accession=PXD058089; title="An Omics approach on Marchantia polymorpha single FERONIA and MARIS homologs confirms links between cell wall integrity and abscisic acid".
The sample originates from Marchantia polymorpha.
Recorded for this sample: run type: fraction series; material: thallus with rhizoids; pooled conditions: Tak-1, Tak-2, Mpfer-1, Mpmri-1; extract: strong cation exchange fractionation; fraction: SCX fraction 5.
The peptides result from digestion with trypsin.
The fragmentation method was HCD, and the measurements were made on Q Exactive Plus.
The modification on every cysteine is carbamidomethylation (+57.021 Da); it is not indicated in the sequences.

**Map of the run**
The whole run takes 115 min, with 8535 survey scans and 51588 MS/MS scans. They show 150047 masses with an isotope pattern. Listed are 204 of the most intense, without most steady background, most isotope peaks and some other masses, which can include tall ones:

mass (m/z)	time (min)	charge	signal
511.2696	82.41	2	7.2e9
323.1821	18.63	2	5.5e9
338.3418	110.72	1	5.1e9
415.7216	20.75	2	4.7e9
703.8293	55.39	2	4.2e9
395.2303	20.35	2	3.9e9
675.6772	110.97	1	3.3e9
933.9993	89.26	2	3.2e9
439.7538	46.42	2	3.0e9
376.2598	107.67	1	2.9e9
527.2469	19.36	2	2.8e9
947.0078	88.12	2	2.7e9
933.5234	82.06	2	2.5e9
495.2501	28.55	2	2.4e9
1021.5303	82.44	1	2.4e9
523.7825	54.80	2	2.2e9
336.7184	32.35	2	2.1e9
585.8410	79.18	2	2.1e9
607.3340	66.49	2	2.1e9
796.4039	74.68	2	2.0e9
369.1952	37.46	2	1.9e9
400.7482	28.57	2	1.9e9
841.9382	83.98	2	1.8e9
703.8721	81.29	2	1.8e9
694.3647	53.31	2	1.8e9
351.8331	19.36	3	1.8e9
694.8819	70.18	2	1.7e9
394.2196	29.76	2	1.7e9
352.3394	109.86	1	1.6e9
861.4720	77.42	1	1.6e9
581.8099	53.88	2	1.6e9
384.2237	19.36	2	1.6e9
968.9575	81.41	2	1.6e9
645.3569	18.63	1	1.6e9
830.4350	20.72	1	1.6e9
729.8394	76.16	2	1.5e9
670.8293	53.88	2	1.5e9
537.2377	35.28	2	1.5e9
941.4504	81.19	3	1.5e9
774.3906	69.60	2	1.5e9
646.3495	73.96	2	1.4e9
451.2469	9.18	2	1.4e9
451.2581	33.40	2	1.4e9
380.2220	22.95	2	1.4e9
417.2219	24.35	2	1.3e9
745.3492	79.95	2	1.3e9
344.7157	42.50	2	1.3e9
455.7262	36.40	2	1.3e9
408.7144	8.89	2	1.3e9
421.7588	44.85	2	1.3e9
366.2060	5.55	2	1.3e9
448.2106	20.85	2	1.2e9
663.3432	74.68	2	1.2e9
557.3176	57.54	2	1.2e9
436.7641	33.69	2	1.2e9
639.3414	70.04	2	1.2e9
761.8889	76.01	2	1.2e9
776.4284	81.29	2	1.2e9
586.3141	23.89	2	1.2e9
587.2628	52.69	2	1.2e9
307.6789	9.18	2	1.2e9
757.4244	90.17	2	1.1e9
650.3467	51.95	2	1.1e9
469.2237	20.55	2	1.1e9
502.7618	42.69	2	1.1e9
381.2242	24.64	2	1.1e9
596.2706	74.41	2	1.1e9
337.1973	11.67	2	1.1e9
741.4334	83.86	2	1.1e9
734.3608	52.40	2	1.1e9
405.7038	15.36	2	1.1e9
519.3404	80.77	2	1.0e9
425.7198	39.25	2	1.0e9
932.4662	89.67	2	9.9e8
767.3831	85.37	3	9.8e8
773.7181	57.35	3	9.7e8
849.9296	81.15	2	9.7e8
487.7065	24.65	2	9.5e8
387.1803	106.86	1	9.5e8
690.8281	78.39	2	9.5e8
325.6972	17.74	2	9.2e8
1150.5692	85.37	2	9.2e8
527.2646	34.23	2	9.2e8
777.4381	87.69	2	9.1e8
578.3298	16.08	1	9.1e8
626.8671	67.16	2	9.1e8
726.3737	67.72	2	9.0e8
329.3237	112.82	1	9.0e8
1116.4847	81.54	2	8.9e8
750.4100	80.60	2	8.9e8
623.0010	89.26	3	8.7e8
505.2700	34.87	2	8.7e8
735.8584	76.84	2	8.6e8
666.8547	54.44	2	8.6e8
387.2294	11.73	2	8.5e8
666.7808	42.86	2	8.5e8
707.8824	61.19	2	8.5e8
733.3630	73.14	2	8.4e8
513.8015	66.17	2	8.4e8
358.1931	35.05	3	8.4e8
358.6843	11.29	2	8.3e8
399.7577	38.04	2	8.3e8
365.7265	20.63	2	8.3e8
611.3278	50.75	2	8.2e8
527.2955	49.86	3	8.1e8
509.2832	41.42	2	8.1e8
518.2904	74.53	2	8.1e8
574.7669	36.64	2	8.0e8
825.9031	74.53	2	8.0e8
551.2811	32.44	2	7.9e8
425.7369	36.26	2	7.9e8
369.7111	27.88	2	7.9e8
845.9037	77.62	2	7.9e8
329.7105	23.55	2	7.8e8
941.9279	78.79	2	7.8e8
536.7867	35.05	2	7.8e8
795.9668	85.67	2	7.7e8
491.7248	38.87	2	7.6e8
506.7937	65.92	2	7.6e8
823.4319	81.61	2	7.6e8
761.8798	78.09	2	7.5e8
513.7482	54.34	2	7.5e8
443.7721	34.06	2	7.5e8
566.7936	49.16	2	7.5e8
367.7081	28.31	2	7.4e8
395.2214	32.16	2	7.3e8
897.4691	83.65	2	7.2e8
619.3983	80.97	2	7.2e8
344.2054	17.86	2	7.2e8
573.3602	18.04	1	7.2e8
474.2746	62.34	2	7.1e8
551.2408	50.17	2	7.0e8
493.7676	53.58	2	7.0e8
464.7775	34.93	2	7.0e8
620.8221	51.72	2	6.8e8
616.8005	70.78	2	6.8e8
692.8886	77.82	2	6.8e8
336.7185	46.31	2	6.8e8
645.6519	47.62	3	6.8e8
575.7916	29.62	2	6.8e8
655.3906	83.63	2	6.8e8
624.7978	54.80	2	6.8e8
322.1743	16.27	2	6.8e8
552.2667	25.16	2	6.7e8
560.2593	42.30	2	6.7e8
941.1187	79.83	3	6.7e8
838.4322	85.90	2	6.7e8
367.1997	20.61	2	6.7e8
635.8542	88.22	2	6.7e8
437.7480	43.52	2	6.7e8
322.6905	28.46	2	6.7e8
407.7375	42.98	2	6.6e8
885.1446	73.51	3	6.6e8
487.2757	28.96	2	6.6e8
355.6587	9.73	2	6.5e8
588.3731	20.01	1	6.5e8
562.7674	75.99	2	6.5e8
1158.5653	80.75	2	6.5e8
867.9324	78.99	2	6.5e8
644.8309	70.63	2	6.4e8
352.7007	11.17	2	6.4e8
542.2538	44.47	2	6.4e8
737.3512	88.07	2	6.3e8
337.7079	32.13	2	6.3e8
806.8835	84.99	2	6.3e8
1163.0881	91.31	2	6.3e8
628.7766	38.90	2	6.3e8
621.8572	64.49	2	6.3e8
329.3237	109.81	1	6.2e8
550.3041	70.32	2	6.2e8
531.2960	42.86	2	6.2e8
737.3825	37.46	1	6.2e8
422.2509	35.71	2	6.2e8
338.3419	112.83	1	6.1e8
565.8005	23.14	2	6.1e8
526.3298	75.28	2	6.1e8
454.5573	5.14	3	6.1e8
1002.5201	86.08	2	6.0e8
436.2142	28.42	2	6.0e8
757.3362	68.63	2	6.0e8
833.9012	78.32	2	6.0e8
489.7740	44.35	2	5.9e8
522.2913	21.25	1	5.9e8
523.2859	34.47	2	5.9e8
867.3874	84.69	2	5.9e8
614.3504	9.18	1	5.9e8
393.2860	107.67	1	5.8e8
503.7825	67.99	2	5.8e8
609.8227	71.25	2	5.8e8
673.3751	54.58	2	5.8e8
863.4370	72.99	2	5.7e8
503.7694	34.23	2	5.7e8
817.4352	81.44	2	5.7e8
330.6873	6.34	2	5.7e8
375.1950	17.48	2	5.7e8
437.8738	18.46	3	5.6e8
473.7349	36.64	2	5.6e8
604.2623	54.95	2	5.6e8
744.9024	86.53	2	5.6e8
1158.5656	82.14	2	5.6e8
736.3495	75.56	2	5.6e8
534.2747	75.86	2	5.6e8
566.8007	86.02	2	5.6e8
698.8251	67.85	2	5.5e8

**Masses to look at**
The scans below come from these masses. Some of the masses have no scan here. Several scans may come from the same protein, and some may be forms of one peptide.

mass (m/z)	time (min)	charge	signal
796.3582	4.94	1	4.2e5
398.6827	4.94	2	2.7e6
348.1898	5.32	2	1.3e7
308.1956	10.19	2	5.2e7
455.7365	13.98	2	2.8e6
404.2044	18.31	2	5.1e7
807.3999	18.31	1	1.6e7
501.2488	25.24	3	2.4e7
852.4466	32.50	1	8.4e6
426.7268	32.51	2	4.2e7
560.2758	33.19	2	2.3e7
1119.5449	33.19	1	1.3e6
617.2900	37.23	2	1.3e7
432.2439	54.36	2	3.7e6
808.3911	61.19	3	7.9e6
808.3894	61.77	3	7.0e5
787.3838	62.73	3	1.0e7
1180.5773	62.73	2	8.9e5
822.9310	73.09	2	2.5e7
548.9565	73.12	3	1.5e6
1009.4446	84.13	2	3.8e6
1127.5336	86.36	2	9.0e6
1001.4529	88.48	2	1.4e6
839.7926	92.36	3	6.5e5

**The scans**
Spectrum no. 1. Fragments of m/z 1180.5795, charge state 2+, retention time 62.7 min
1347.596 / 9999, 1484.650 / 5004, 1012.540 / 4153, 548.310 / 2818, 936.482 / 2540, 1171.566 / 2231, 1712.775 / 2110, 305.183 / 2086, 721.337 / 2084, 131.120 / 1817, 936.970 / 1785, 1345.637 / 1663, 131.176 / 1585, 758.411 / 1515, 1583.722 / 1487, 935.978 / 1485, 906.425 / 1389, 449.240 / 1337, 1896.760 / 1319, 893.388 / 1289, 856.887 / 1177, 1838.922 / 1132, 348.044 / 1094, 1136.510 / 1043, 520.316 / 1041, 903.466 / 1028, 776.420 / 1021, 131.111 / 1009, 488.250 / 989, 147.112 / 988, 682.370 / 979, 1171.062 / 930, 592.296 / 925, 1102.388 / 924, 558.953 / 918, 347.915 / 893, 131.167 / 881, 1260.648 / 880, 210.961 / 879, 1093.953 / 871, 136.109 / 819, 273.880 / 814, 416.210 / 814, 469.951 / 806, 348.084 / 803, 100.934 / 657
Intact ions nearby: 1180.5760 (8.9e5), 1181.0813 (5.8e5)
Potential peptides:
1. LTYAVVEVHPNAATGDEASESAK selected as M+1 (very strong, 99%)
Peaks accounted for: y1 147.112, y3 305.183, y4-H2O 416.210, b4 449.240, a5 520.316, b5 548.310, y6 592.296, y7 721.337, b7-H2O 758.411, b7 776.420, y17^2 856.887, y9 893.388, y18^2 906.425, b9 1012.540, y12 1136.510, prec-H2O^2 1171.062, prec-NH3^2 1171.566, y14 1347.596, y15 1484.650, y16 1583.722, y17 1712.775, b18 1838.922

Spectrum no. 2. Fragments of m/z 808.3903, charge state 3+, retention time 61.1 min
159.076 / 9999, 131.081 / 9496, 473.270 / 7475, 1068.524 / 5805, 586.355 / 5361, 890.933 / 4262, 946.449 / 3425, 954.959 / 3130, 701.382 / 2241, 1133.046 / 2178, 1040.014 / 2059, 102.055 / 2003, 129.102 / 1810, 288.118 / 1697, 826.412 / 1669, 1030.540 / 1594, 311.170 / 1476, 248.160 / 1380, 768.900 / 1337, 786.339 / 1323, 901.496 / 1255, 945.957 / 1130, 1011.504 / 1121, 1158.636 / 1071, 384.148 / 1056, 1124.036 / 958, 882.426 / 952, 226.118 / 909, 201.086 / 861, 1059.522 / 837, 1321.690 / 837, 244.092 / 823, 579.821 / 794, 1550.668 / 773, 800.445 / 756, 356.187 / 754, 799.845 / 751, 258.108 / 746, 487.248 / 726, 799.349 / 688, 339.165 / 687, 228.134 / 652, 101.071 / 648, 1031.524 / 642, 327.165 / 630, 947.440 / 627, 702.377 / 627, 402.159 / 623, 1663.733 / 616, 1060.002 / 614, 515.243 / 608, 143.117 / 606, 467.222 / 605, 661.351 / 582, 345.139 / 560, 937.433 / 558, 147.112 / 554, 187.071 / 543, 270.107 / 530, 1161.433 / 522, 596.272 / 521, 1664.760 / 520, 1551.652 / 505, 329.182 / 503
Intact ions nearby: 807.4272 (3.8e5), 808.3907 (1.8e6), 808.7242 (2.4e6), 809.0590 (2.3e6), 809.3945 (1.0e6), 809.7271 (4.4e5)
Potential peptides:
1. SAEGGLQEDSQYKETVDLPQTK (very strong, 99%)
Peaks accounted for: Q immonium 101.071, E immonium 102.055, y1-H2O 129.102, a2 131.081, y1 147.112, b2 159.076, EG internal 187.071, AE internal 201.086, PQ internal 226.118, y4-H2O^2 228.134, EGG internal 244.092, y2 248.160, QE internal 258.108, b3-H2O 270.107, b3 288.118, PQT internal 327.165, b4 345.139, b5-H2O 384.148, b5 402.159, y4 473.270, a6 487.248, b6 515.243, y10^2 579.821, y5 586.355, y11^2 661.351, y6 701.382, y13^2 768.900, y7 800.445, y14^2 826.412, y15-NH3^2 882.426, y15^2 890.933, y8 901.496, y16-H2O^2 945.957, y16-NH3^2 946.449, y16^2 954.959, y17^2 1011.504, y9 1030.540, y18^2 1040.014, y19-H2O^2 1059.522, y19-NH3^2 1060.002, y19^2 1068.524, y20-H2O^2 1124.036, y20^2 1133.046, y10 1158.636, y11 1321.690

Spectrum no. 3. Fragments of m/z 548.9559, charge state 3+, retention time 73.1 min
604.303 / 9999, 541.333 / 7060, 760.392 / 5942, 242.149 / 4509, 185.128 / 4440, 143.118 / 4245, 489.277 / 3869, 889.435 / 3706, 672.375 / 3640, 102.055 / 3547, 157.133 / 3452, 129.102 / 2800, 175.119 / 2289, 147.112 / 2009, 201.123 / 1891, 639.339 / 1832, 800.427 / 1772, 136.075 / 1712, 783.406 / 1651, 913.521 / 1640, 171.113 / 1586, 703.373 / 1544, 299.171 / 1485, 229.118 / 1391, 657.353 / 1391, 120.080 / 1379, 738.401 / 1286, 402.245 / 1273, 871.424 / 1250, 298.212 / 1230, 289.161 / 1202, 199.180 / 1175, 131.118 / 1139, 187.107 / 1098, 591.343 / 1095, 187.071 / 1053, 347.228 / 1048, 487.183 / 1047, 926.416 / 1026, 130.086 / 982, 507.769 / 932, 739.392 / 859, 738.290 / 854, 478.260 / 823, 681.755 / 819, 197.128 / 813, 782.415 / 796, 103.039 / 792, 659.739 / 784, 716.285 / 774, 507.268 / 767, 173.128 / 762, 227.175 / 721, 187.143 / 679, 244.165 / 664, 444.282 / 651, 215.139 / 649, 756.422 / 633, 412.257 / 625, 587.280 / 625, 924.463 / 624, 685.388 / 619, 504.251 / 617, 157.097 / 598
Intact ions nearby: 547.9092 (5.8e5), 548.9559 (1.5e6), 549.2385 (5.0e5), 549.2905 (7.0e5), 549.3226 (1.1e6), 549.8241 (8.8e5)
Potential peptides:
1. LQGLTGSVEGVDSLNR (very strong, 99%)
Peaks accounted for: E immonium 102.055, y1 175.119, b2 242.149, y2 289.161, b3 299.171, y3 402.245, b4 412.257, y4 489.277, y5-NH3 587.280, y5 604.303, b7-H2O 639.339, b7 657.353, y6 703.373, b8-NH3 739.392, b8 756.422, y7 760.392, y8-H2O 871.424, y8 889.435
Probable co-eluting peptide: ALLQMPPVTK/2 at m/z 549.32, with y1 147.112, b2 185.128, b3 298.212, y3 347.228, y4 444.282, y5 541.333, y6 672.375, y7 800.427, y8 913.521

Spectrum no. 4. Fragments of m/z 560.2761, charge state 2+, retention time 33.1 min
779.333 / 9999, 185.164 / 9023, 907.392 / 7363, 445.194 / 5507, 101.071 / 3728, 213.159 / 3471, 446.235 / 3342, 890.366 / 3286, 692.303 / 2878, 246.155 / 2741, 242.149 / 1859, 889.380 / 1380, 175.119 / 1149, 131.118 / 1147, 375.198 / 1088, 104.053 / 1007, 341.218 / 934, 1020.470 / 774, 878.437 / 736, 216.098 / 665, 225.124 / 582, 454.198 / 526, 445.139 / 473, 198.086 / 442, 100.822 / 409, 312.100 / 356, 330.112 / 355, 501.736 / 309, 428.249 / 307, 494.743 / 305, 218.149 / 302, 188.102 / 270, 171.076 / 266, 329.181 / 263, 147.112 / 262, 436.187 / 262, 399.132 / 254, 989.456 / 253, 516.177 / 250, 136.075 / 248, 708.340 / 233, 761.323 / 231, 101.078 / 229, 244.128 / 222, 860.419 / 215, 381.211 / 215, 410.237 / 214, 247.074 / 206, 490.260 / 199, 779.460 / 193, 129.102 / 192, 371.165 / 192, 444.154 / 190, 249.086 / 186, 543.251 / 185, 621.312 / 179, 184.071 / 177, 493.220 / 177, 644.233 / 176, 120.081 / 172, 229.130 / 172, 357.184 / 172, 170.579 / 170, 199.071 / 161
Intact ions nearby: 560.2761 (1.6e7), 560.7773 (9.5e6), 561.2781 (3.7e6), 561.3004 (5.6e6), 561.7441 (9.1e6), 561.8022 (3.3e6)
Potential peptides:
1. VLQSMDAEAR (very strong, 99%)
Peaks accounted for: Q immonium 101.071, M immonium 104.053, y1 175.119, a2 185.164, QS-CO internal 188.102, QS-H2O internal 198.086, b2 213.159, QS internal 216.098, y2-NH3 229.130, LQ internal 242.149, y2 246.155, MD internal 247.074, LQS internal 329.181, b3 341.218, y3-H2O 357.184, y3 375.198, b4-H2O 410.237, b4 428.249, y8-H2O^2 445.194, y4 446.235, y8^2 454.198, y9-H2O^2 501.736, y5-H2O 543.251, y6 692.303, y7-H2O 761.323, y7 779.333, y8-H2O 889.380, y8-NH3 890.366, y8 907.392, y9 1020.470

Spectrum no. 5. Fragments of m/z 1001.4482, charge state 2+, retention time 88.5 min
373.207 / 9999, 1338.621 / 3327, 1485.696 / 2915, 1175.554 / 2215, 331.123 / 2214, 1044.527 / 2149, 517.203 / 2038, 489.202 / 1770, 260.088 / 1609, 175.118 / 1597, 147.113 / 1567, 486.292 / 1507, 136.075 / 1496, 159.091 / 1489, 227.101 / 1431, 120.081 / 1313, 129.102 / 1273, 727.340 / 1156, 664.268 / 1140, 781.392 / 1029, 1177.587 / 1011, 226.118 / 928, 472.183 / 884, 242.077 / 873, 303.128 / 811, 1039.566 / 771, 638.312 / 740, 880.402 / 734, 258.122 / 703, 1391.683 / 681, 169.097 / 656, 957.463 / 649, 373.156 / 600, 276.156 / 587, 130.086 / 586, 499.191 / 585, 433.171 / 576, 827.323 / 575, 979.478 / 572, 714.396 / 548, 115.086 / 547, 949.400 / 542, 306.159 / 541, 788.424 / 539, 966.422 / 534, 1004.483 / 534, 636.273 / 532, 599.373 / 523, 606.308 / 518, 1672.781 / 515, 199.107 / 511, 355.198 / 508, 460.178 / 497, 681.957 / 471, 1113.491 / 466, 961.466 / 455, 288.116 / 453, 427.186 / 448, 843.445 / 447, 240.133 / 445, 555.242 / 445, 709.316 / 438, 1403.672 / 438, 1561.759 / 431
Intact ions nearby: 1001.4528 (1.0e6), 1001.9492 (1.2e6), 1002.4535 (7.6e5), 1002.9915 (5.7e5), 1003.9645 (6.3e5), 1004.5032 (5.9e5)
Potential peptides:
1. GSDAWFYMSNEDLLPEK (very strong, 99%)
Peaks accounted for: F immonium 120.081, y1-H2O 129.102, y1-NH3 130.086, Y immonium 136.075, y1 147.113, W immonium 159.091, PE-CO internal 199.107, PE internal 227.101, b3-H2O 242.077, AW internal 258.122, b3 260.088, y2 276.156, a4 303.128, b4 331.123, y3-H2O 355.198, y3 373.207, SDAW internal 460.178, y4 486.292, b5-H2O 499.191, b5 517.203, y5 599.373, a6 636.273, b6 664.268, y6 714.396, b7 827.323, y7 843.445, y9 1044.527, y10 1175.554, y11 1338.621, y12 1485.696

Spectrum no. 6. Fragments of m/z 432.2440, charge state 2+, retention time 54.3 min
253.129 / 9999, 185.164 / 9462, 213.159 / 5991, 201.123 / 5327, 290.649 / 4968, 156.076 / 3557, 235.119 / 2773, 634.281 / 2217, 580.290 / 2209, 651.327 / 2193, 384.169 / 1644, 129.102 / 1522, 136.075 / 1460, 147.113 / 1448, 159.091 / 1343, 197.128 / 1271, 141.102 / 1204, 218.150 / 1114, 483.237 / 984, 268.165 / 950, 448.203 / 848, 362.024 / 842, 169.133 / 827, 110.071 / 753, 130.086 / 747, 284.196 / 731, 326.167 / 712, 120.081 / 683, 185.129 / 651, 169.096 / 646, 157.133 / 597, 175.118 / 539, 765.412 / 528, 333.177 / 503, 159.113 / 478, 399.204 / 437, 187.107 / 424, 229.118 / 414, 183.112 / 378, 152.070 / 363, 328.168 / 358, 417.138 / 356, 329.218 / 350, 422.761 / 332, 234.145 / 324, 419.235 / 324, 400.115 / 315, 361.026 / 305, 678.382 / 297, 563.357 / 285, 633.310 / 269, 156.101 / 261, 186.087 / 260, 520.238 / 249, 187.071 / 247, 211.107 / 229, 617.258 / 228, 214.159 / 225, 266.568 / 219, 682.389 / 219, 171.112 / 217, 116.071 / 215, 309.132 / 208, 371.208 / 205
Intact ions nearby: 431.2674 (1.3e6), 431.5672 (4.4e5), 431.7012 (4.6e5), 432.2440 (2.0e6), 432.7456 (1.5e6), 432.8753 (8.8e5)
Potential peptides:
1. VIAPVMPH (very strong, 99%)
Peaks accounted for: H immonium 110.071, AP-CO internal 141.102, y1 156.076, IA-CO internal 157.133, AP internal 169.096, PV-CO internal 169.133, IA internal 185.129, a2 185.164, PV internal 197.128, b2 213.159, y2-H2O 235.119, y2 253.129, APV internal 268.165, b3 284.196, y5^2 290.649, y6^2 326.167, PVM internal 328.168, y3 384.169, APVM internal 399.204, y4 483.237, y5 580.290, y6 651.327

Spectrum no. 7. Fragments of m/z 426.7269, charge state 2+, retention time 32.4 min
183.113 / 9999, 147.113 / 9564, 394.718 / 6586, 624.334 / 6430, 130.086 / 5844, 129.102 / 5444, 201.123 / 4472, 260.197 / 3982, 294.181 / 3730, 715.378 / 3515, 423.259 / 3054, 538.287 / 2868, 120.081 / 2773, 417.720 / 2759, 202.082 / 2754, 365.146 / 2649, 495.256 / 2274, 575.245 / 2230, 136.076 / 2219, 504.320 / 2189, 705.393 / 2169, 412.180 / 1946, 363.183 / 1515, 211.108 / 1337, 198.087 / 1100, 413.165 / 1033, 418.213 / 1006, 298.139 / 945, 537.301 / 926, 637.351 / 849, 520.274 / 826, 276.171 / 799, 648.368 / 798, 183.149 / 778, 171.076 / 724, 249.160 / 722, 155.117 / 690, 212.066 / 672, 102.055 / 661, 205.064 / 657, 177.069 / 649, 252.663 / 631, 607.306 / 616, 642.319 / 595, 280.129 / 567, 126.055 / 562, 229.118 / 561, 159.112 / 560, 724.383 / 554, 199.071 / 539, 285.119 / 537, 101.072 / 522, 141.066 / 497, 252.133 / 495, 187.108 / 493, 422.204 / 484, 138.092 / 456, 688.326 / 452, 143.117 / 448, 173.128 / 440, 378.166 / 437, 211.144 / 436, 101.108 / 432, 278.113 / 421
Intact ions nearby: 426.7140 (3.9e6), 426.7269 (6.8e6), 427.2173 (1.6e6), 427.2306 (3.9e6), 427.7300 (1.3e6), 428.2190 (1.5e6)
Potential peptides:
1. EVSNYLK (strong, 90%)
Peaks accounted for: K immonium 101.108, a1 102.055, y1-H2O 129.102, y1-NH3 130.086, Y immonium 136.076, y1 147.113, VS-CO internal 159.112, VS internal 187.108, a2 201.123, SN internal 202.082, b2-H2O 211.108, b2 229.118, y2 260.197, NY internal 278.113, b3-H2O 298.139, SNY internal 365.146, b4-H2O 412.180, b4-NH3 413.165, prec-H2O^2 417.720, prec-NH3^2 418.213, y3 423.259, y4-NH3 520.274, y4 537.301, b5-H2O 575.245, y5-NH3 607.306, y5 624.334, b6-H2O 688.326, y6-H2O 705.393

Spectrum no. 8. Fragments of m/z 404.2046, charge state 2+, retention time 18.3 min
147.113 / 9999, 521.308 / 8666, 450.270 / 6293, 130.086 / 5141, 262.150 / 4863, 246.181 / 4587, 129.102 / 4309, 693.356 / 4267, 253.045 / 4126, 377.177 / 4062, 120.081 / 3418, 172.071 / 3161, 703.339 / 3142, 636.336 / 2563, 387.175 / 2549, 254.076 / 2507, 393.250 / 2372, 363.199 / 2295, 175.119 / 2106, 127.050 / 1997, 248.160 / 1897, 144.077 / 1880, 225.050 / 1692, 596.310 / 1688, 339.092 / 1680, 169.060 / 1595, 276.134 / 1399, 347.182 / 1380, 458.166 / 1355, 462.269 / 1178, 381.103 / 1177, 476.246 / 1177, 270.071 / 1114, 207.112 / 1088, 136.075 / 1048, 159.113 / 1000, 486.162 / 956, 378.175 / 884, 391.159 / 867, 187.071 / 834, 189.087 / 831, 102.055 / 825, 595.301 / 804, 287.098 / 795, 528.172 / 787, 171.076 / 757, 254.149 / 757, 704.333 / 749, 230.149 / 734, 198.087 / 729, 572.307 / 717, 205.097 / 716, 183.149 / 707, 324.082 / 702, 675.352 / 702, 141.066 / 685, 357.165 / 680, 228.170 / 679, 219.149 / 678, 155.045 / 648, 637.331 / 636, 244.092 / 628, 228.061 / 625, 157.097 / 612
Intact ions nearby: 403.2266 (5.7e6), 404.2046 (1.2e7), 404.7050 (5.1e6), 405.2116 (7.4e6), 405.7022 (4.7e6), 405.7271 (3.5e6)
Potential peptides:
1. NGDAGFVK (very strong, 99%)
Peaks accounted for: F immonium 120.081, y1-H2O 129.102, y1-NH3 130.086, a2 144.077, y1 147.113, b2-NH3 155.045, b2 172.071, DA internal 187.071, GF internal 205.097, y2-H2O 228.170, GDA internal 244.092, y2 246.181, b3-NH3 270.071, AGF internal 276.134, b3 287.098, y7^2 347.182, DAGF internal 391.159, y3 393.250, y4 450.270, y5 521.308, y6 636.336, y7 693.356

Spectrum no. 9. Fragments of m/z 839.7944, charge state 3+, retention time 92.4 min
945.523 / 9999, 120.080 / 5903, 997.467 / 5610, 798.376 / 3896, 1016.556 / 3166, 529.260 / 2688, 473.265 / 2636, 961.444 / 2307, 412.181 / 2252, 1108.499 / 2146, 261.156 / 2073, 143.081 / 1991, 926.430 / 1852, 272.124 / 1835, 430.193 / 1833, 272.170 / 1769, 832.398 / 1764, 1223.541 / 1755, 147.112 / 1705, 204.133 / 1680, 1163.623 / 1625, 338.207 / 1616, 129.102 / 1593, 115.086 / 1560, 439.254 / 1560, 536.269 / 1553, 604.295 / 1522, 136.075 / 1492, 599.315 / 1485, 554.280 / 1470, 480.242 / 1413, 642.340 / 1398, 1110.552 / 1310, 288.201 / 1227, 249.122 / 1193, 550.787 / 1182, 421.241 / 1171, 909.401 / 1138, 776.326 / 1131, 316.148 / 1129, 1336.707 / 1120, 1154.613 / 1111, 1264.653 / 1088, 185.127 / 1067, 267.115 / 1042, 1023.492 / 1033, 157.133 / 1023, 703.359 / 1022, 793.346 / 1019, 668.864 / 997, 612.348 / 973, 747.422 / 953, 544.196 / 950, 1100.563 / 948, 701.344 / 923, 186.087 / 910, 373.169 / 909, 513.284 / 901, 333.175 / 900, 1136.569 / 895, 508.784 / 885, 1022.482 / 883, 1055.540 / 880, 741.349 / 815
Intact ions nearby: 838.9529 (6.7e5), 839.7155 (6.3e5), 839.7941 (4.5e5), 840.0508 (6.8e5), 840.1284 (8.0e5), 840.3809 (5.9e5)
Potential peptides:
1. [Carbamyl]-VETGVIKPGMVVTFAPTGLTTEVK (strong, 90%)
Peaks accounted for: a1 115.086, F immonium 120.080, y1-H2O 129.102, b1 143.081, y1 147.112, TF internal 249.122, b2 272.124, b3 373.169, b4-H2O 412.181, b4 430.193, y9^2 473.265, y10^2 508.784, b5 529.260, b6 642.340, b13-H2O^2 668.864, y7 747.422, y9 945.523, y10 1016.556, b10 1055.540, b11 1154.613, y11 1163.623, b13-H2O 1336.707

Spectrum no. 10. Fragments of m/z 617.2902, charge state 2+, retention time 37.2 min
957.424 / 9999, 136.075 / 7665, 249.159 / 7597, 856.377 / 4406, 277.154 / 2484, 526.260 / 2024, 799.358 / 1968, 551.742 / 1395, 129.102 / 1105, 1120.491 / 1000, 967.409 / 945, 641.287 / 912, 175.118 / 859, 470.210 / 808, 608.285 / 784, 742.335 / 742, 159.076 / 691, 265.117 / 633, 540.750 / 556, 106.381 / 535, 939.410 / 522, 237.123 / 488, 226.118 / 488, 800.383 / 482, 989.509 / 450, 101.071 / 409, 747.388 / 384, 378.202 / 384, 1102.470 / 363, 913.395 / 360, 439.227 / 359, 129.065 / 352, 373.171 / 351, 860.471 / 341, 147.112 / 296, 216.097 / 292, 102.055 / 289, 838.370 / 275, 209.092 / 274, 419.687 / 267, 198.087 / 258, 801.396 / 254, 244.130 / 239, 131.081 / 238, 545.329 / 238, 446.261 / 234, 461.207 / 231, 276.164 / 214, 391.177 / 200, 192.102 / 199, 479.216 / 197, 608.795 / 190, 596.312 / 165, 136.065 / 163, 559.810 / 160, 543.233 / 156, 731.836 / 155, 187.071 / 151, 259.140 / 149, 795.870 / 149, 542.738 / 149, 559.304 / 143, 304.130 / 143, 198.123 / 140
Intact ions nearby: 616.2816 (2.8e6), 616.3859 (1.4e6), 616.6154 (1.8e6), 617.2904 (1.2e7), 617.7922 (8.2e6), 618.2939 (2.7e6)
Potential peptides:
1. LYTGGTDSYTR (very strong, 99%)
Peaks accounted for: TG-CO internal 131.081, Y immonium 136.075, TG internal 159.076, y1 175.118, TGG-H2O internal 198.087, TGG internal 216.097, YT-CO internal 237.123, a2 249.159, b2-H2O 259.140, YT internal 265.117, y2 276.164, b2 277.154, b3 378.202, y7-H2O^2 391.177, y8-H2O^2 419.687, y3 439.227, y9-H2O^2 470.210, y9^2 479.216, y4 526.260, y10-H2O^2 551.742, prec-H2O^2 608.285, y5 641.287, y6 742.335, y7 799.358, y8-H2O 838.370, y8 856.377, y9-H2O 939.410, y9 957.424, y10-H2O 1102.470, y10 1120.491

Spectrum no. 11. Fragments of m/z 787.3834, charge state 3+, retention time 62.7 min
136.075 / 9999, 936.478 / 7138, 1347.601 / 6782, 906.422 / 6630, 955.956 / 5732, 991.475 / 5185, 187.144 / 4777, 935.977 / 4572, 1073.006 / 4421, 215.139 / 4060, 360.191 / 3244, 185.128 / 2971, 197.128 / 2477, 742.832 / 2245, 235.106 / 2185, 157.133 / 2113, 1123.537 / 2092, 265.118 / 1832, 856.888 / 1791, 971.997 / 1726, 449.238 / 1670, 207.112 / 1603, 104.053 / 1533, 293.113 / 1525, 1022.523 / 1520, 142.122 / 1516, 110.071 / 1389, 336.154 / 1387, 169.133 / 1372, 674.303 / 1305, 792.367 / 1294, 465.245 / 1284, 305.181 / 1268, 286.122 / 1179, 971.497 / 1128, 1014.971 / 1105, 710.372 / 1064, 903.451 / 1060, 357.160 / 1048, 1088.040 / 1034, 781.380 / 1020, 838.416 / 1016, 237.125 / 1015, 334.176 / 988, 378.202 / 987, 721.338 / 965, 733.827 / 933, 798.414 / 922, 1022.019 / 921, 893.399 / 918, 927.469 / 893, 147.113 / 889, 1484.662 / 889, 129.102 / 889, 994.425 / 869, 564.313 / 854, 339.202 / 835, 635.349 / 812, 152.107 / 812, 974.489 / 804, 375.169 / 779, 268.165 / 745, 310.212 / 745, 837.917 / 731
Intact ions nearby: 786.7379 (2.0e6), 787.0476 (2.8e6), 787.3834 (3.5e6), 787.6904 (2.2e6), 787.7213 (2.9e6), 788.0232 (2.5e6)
Potential peptides:
1. LTYAVVEVHPNAATGDEASESAK selected as M+1 (very strong, 99%)
Peaks accounted for: H immonium 110.071, y1-H2O 129.102, Y immonium 136.075, y1 147.113, a2 187.144, b2-H2O 197.128, YA-CO internal 207.112, b2 215.139, YA internal 235.106, TY-CO internal 237.125, TY internal 265.118, y3 305.181, YAV internal 334.176, TYA internal 336.154, b3-H2O 360.191, b3 378.202, b4 449.238, VEVH internal 465.245, y14^2 674.303, y7 721.338, y15-H2O^2 733.827, y15^2 742.832, prec-NH3^3 781.380, y16^2 792.367, y17^2 856.888, y18^2 906.422, y19^2 955.956, y20^2 991.475, y10 994.425, y21^2 1073.006, y22^2 1123.537, y14 1347.601, y15 1484.662

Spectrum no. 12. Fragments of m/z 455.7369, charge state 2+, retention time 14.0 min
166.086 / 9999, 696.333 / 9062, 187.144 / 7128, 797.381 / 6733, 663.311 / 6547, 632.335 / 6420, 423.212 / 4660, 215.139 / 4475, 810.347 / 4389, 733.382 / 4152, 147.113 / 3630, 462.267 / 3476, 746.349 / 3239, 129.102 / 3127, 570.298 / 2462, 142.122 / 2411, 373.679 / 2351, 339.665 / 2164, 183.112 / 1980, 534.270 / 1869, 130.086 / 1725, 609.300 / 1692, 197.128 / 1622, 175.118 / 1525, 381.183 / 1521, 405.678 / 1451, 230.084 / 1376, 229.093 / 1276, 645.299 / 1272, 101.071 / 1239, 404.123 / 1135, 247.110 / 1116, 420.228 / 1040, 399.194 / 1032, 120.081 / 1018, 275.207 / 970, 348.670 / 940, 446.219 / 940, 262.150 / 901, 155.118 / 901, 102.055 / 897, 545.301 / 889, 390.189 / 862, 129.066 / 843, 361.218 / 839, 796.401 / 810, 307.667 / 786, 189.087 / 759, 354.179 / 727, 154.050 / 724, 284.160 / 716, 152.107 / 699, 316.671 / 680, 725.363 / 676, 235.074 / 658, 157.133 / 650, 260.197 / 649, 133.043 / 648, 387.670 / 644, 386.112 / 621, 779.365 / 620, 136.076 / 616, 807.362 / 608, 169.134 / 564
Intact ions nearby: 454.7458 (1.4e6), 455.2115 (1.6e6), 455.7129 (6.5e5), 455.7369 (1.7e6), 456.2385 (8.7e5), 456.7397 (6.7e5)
Potential peptides:
1. ITSM[Oxidation]TVSR (very strong, 99%)
Peaks accounted for: y1 175.118, a2 187.144, b2-H2O 197.128, b2 215.139, y2 262.150, b3-H2O 284.160, y6-CH4SO^2 316.671, y6-H2O^2 339.665, y6^2 348.670, y3 361.218, y7-H2O^2 390.189, y7^2 399.194, y4 462.267, y5-CH4SO 545.301, y5 609.300, y6-CH4SO 632.335, y6 696.333, y7-CH4SO 733.382, y7-H2O 779.365, y7 797.381
Probable co-eluting peptide: VM[Oxidation]ENCLK/2 at m/z 455.21, with y1 147.113, b2 247.110, y2 260.197, y3 420.228, y4 534.270, y5 663.311, y6 810.347

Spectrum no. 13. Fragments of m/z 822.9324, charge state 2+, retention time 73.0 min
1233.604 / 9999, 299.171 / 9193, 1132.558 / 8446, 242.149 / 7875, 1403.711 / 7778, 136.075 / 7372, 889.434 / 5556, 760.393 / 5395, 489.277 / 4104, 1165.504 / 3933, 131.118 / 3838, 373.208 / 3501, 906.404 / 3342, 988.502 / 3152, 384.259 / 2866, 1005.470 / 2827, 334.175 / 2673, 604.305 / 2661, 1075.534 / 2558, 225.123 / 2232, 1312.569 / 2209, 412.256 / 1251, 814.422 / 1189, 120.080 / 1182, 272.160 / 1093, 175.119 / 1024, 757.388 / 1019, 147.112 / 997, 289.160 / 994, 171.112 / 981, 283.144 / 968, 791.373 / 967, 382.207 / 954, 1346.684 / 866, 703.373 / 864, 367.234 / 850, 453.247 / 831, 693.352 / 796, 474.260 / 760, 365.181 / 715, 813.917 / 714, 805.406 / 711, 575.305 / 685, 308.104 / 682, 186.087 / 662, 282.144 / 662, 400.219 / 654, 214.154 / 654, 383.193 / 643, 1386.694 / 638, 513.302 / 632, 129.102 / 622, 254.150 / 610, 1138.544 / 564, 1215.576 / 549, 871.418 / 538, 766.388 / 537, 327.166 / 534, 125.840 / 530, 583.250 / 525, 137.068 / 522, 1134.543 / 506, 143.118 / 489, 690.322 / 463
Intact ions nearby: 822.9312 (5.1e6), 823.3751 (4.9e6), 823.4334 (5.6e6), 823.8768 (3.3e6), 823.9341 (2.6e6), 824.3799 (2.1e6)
Same neutral mass as scan 3, at another charge and at about the same time. Shared peaks include that scan's b4, y1, y2, y4, y5, y6, y7 and y8.
Potential peptides:
1. LQGLTGSVEGVDSLNR (very strong, 99%)
Peaks accounted for: y1 175.119, QG internal 186.087, a2 214.154, b2-NH3 225.123, b2 242.149, GLT-H2O internal 254.150, GLT internal 272.160, b3-NH3 282.144, y2 289.160, b3 299.171, a4 384.259, QGLT internal 400.219, b4 412.256, y4 489.277, b5 513.302, y5 604.305, y14-H2O^2 693.352, y6 703.373, y15-H2O^2 757.388, y7 760.393, y15^2 766.388, prec-H2O^2 813.917, prec-NH3^2 814.422, y8-H2O 871.418, y8 889.434, y9 988.502, y10 1075.534, y11 1132.558, y12 1233.604, y13 1346.684, y14-NH3 1386.694, y14 1403.711
Probable co-eluting peptide: LGYFCVDTDTTPEK/2 at m/z 823.37, with y1 147.112, b2 171.112, b3 334.175, y3 373.208, y5 575.305, y7 791.373, y8 906.404, y9 1005.470, y10 1165.504, y11 1312.569

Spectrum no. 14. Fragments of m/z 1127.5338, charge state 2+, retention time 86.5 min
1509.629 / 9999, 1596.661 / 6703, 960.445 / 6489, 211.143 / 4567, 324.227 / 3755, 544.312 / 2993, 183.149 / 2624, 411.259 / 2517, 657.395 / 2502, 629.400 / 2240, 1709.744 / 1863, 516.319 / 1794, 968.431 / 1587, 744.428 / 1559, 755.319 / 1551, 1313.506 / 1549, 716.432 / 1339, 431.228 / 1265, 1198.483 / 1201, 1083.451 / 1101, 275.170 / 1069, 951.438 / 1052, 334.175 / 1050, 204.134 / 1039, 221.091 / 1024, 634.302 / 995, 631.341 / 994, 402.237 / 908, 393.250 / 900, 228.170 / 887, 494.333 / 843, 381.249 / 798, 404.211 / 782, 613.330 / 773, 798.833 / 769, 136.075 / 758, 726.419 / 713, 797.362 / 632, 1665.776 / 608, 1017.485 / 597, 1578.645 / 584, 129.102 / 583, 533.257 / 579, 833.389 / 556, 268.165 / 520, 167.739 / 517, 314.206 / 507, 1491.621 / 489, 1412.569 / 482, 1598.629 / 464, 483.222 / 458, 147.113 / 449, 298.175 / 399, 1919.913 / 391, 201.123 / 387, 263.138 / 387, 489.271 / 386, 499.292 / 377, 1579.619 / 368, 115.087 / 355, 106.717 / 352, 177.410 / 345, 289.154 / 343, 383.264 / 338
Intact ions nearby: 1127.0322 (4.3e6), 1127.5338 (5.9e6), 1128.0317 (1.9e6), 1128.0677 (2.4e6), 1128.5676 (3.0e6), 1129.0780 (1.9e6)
Potential peptides:
1. YGLPLLSPVDDDGNYTEEAGK selected as M+1 (very strong, 99%)
Peaks accounted for: y1-H2O 129.102, Y immonium 136.075, y1 147.113, LP-CO internal 183.149, LS internal 201.123, y2 204.134, LP internal 211.143, b2 221.091, GLP internal 268.165, y3 275.170, LSP internal 298.175, LLS internal 314.206, LPL internal 324.227, b3 334.175, GLPL internal 381.249, y4 404.211, PLLS internal 411.259, b4 431.228, a5 516.319, y5 533.257, b5 544.312, a6 629.400, y6 634.302, b6 657.395, a7 716.432, b7-H2O 726.419, b7 744.428, y14^2 755.319, y7 797.362, y15^2 798.833, y18-H2O^2 951.438, y18^2 960.445, y9 968.431, y10 1083.451, y11 1198.483, y12 1313.506, y13 1412.569, y14-H2O 1491.621, y14 1509.629, y15-H2O 1578.645, y15 1596.661, y16 1709.744

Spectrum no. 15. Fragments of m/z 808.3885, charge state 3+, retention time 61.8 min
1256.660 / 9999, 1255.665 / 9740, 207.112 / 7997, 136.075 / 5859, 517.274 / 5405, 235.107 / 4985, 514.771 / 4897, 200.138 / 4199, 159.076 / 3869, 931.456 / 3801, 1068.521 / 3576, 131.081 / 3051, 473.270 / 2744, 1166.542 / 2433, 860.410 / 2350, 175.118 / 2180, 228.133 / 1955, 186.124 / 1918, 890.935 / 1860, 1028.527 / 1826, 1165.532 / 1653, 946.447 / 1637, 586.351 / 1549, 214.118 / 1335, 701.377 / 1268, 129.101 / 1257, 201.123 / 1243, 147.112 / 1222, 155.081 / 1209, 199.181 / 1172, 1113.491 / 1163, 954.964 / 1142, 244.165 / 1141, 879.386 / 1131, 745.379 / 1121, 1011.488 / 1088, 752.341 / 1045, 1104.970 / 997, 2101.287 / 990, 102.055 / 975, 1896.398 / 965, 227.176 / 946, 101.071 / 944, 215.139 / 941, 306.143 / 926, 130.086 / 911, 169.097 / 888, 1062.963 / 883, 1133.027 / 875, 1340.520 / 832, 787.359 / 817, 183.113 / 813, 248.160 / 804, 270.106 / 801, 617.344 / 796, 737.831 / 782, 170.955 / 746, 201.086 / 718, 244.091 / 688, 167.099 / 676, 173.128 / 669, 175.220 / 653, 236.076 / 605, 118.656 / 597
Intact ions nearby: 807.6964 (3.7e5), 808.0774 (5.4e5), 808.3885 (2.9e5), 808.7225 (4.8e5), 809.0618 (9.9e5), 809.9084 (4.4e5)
Same precursor as scan 2. Shared peaks include that scan's y4, y5, y6, y15^2, y16^2, y17^2, y19^2 and y20^2.
Potential peptides:
1. SAEGGLQEDSQYKETVDLPQTK (strong, 90%)
Peaks accounted for: Q immonium 101.071, E immonium 102.055, y1-H2O 129.101, y1-NH3 130.086, a2 131.081, Y immonium 136.075, y1 147.112, b2 159.076, y4-H2O^2 228.133, EGG internal 244.091, y2 248.160, b3-H2O 270.106, y4 473.270, y5 586.351, y6 701.377, y15^2 890.935, y16-NH3^2 946.447, y16^2 954.964, y17^2 1011.488, y19^2 1068.521, y20^2 1133.027

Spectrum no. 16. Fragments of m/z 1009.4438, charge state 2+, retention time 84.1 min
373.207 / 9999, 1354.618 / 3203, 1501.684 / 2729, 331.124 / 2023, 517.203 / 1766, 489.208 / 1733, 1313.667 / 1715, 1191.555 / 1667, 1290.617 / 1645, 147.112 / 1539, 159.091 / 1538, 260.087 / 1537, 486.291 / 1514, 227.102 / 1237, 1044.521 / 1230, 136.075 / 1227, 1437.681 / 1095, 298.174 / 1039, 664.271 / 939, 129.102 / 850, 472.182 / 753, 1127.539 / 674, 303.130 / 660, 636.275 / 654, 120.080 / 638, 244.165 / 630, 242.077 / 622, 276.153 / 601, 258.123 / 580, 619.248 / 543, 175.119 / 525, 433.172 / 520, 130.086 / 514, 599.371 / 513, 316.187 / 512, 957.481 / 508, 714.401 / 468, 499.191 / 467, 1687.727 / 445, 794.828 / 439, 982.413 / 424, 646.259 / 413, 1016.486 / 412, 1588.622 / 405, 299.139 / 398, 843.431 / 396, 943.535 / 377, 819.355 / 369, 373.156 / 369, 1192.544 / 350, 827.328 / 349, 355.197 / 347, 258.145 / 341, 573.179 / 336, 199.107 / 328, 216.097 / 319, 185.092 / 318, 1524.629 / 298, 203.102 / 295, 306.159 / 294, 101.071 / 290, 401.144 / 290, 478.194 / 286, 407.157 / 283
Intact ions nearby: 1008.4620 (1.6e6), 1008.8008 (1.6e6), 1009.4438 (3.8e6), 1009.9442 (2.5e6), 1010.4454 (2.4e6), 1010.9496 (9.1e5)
Against scan 5, this peptide measures about 15.99 Da heavier. The peaks in common include that scan's b7, y1, y2, y3, y4, y5, y6 and y9. Shifted by that mass: that scan's y10 to 1191.555, y11 to 1354.618, y12 to 1501.684.
Potential peptides:
1. GSDAWFYM[Oxidation]SNEDLLPEK (very strong, 99%)
Peaks accounted for: F immonium 120.080, y1-H2O 129.102, y1-NH3 130.086, Y immonium 136.075, y1 147.112, W immonium 159.091, PE-CO internal 199.107, PE internal 227.102, b3-H2O 242.077, AW internal 258.123, y2-H2O 258.145, b3 260.087, y2 276.153, a4 303.130, b4 331.124, y3-H2O 355.197, y3 373.207, y4 486.291, a5 489.208, b5-H2O 499.191, b5 517.203, y5 599.371, a6 636.275, b6-H2O 646.259, b6 664.271, y6 714.401, b7 827.328, y8 957.481, y9 1044.521, y10 1191.555, y11-CH4SO 1290.617, y11 1354.618, y12-CH4SO 1437.681, y12 1501.684

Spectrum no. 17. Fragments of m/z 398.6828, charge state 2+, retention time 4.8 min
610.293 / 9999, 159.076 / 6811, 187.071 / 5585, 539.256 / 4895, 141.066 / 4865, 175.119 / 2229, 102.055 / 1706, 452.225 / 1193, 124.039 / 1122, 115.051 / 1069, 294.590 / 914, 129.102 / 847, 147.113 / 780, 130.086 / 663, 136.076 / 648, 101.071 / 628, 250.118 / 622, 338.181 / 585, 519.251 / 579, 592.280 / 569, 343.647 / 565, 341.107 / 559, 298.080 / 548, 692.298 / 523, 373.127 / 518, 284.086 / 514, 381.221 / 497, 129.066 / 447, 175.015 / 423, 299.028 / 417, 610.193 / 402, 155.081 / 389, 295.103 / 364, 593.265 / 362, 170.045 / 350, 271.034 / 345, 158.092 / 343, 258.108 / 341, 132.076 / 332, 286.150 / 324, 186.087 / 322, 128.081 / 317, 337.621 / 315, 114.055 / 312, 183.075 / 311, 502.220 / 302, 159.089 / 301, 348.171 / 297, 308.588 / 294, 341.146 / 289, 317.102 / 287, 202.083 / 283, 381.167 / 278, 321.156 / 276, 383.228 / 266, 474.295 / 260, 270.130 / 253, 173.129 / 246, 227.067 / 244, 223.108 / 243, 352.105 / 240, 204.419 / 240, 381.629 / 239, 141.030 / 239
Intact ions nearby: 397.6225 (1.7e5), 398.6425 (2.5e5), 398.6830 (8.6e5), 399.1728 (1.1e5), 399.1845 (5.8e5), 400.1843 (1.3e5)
Potential peptides:
1. GEASNYR (very strong, 99%)
Peaks accounted for: E immonium 102.055, Y immonium 136.076, y1-NH3 158.092, a2 159.076, y1 175.119, b2 187.071, SN internal 202.083, b3 258.108, y4^2 270.130, y2-NH3 321.156, y2 338.181, y3 452.225, y4 539.256, y5-H2O 592.280, y5-NH3 593.265, y5 610.293

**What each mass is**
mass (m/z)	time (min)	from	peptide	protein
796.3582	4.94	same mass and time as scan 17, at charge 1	GEASNYR	isoleucine--tRNA ligase (A0A176WLX9)
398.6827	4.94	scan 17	GEASNYR	isoleucine--tRNA ligase (A0A176WLX9)
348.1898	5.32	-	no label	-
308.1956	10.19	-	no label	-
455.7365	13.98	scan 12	ITSM[Oxidation]TVSR	isoleucine--tRNA ligase (A0A176WLX9)
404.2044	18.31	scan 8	NGDAGFVK	isoleucine--tRNA ligase (A0A176WLX9)
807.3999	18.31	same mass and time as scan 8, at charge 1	NGDAGFVK	isoleucine--tRNA ligase (A0A176WLX9)
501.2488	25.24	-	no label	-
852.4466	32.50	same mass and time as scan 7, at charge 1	EVSNYLK	isoleucine--tRNA ligase (A0A176WLX9)
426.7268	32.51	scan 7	EVSNYLK	isoleucine--tRNA ligase (A0A176WLX9)
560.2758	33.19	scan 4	VLQSMDAEAR	isoleucine--tRNA ligase (A0A176WLX9)
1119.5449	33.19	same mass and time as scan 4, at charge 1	VLQSMDAEAR	isoleucine--tRNA ligase (A0A176WLX9)
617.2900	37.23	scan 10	LYTGGTDSYTR	isoleucine--tRNA ligase (A0A176WLX9)
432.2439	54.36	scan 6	VIAPVMPH	isoleucine--tRNA ligase (A0A176WLX9)
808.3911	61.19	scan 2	SAEGGLQEDSQYKETVDLPQTK	isoleucine--tRNA ligase (A0A176WLX9)
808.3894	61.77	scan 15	SAEGGLQEDSQYKETVDLPQTK	isoleucine--tRNA ligase (A0A176WLX9)
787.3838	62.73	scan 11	LTYAVVEVHPNAATGDEASESAK selected as M+1	isoleucine--tRNA ligase (A0A176WLX9)
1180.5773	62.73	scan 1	LTYAVVEVHPNAATGDEASESAK selected as M+1	isoleucine--tRNA ligase (A0A176WLX9)
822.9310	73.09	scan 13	LQGLTGSVEGVDSLNR	isoleucine--tRNA ligase (A0A176WLX9)
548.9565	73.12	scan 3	LQGLTGSVEGVDSLNR	isoleucine--tRNA ligase (A0A176WLX9)
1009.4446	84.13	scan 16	GSDAWFYM[Oxidation]SNEDLLPEK	isoleucine--tRNA ligase (A0A176WLX9)
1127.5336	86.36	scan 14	YGLPLLSPVDDDGNYTEEAGK selected as M+1	isoleucine--tRNA ligase (A0A176WLX9)
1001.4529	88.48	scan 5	GSDAWFYMSNEDLLPEK	isoleucine--tRNA ligase (A0A176WLX9)
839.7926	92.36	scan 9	[Carbamyl]-VETGVIKPGMVVTFAPTGLTTEVK	isoleucine--tRNA ligase (A0A176WLX9)

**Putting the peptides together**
- Scans 1, 2, 3, 4, 5, 6, 7, 8, 9, 10, 11, 12, 13, 14, 15, 16 and 17: 13 peptides of isoleucine--tRNA ligase (AXG93_4689s1280, A0A176WLX9). These scans cover residues 173-179, 255-278, 384-391, 589-610, 701-710, 855-877, 975-995, 1076-1083, 1127-1143, 1146-1152, 1369-1379, 1396-1403 and 1494-1509 of its 1789 residues.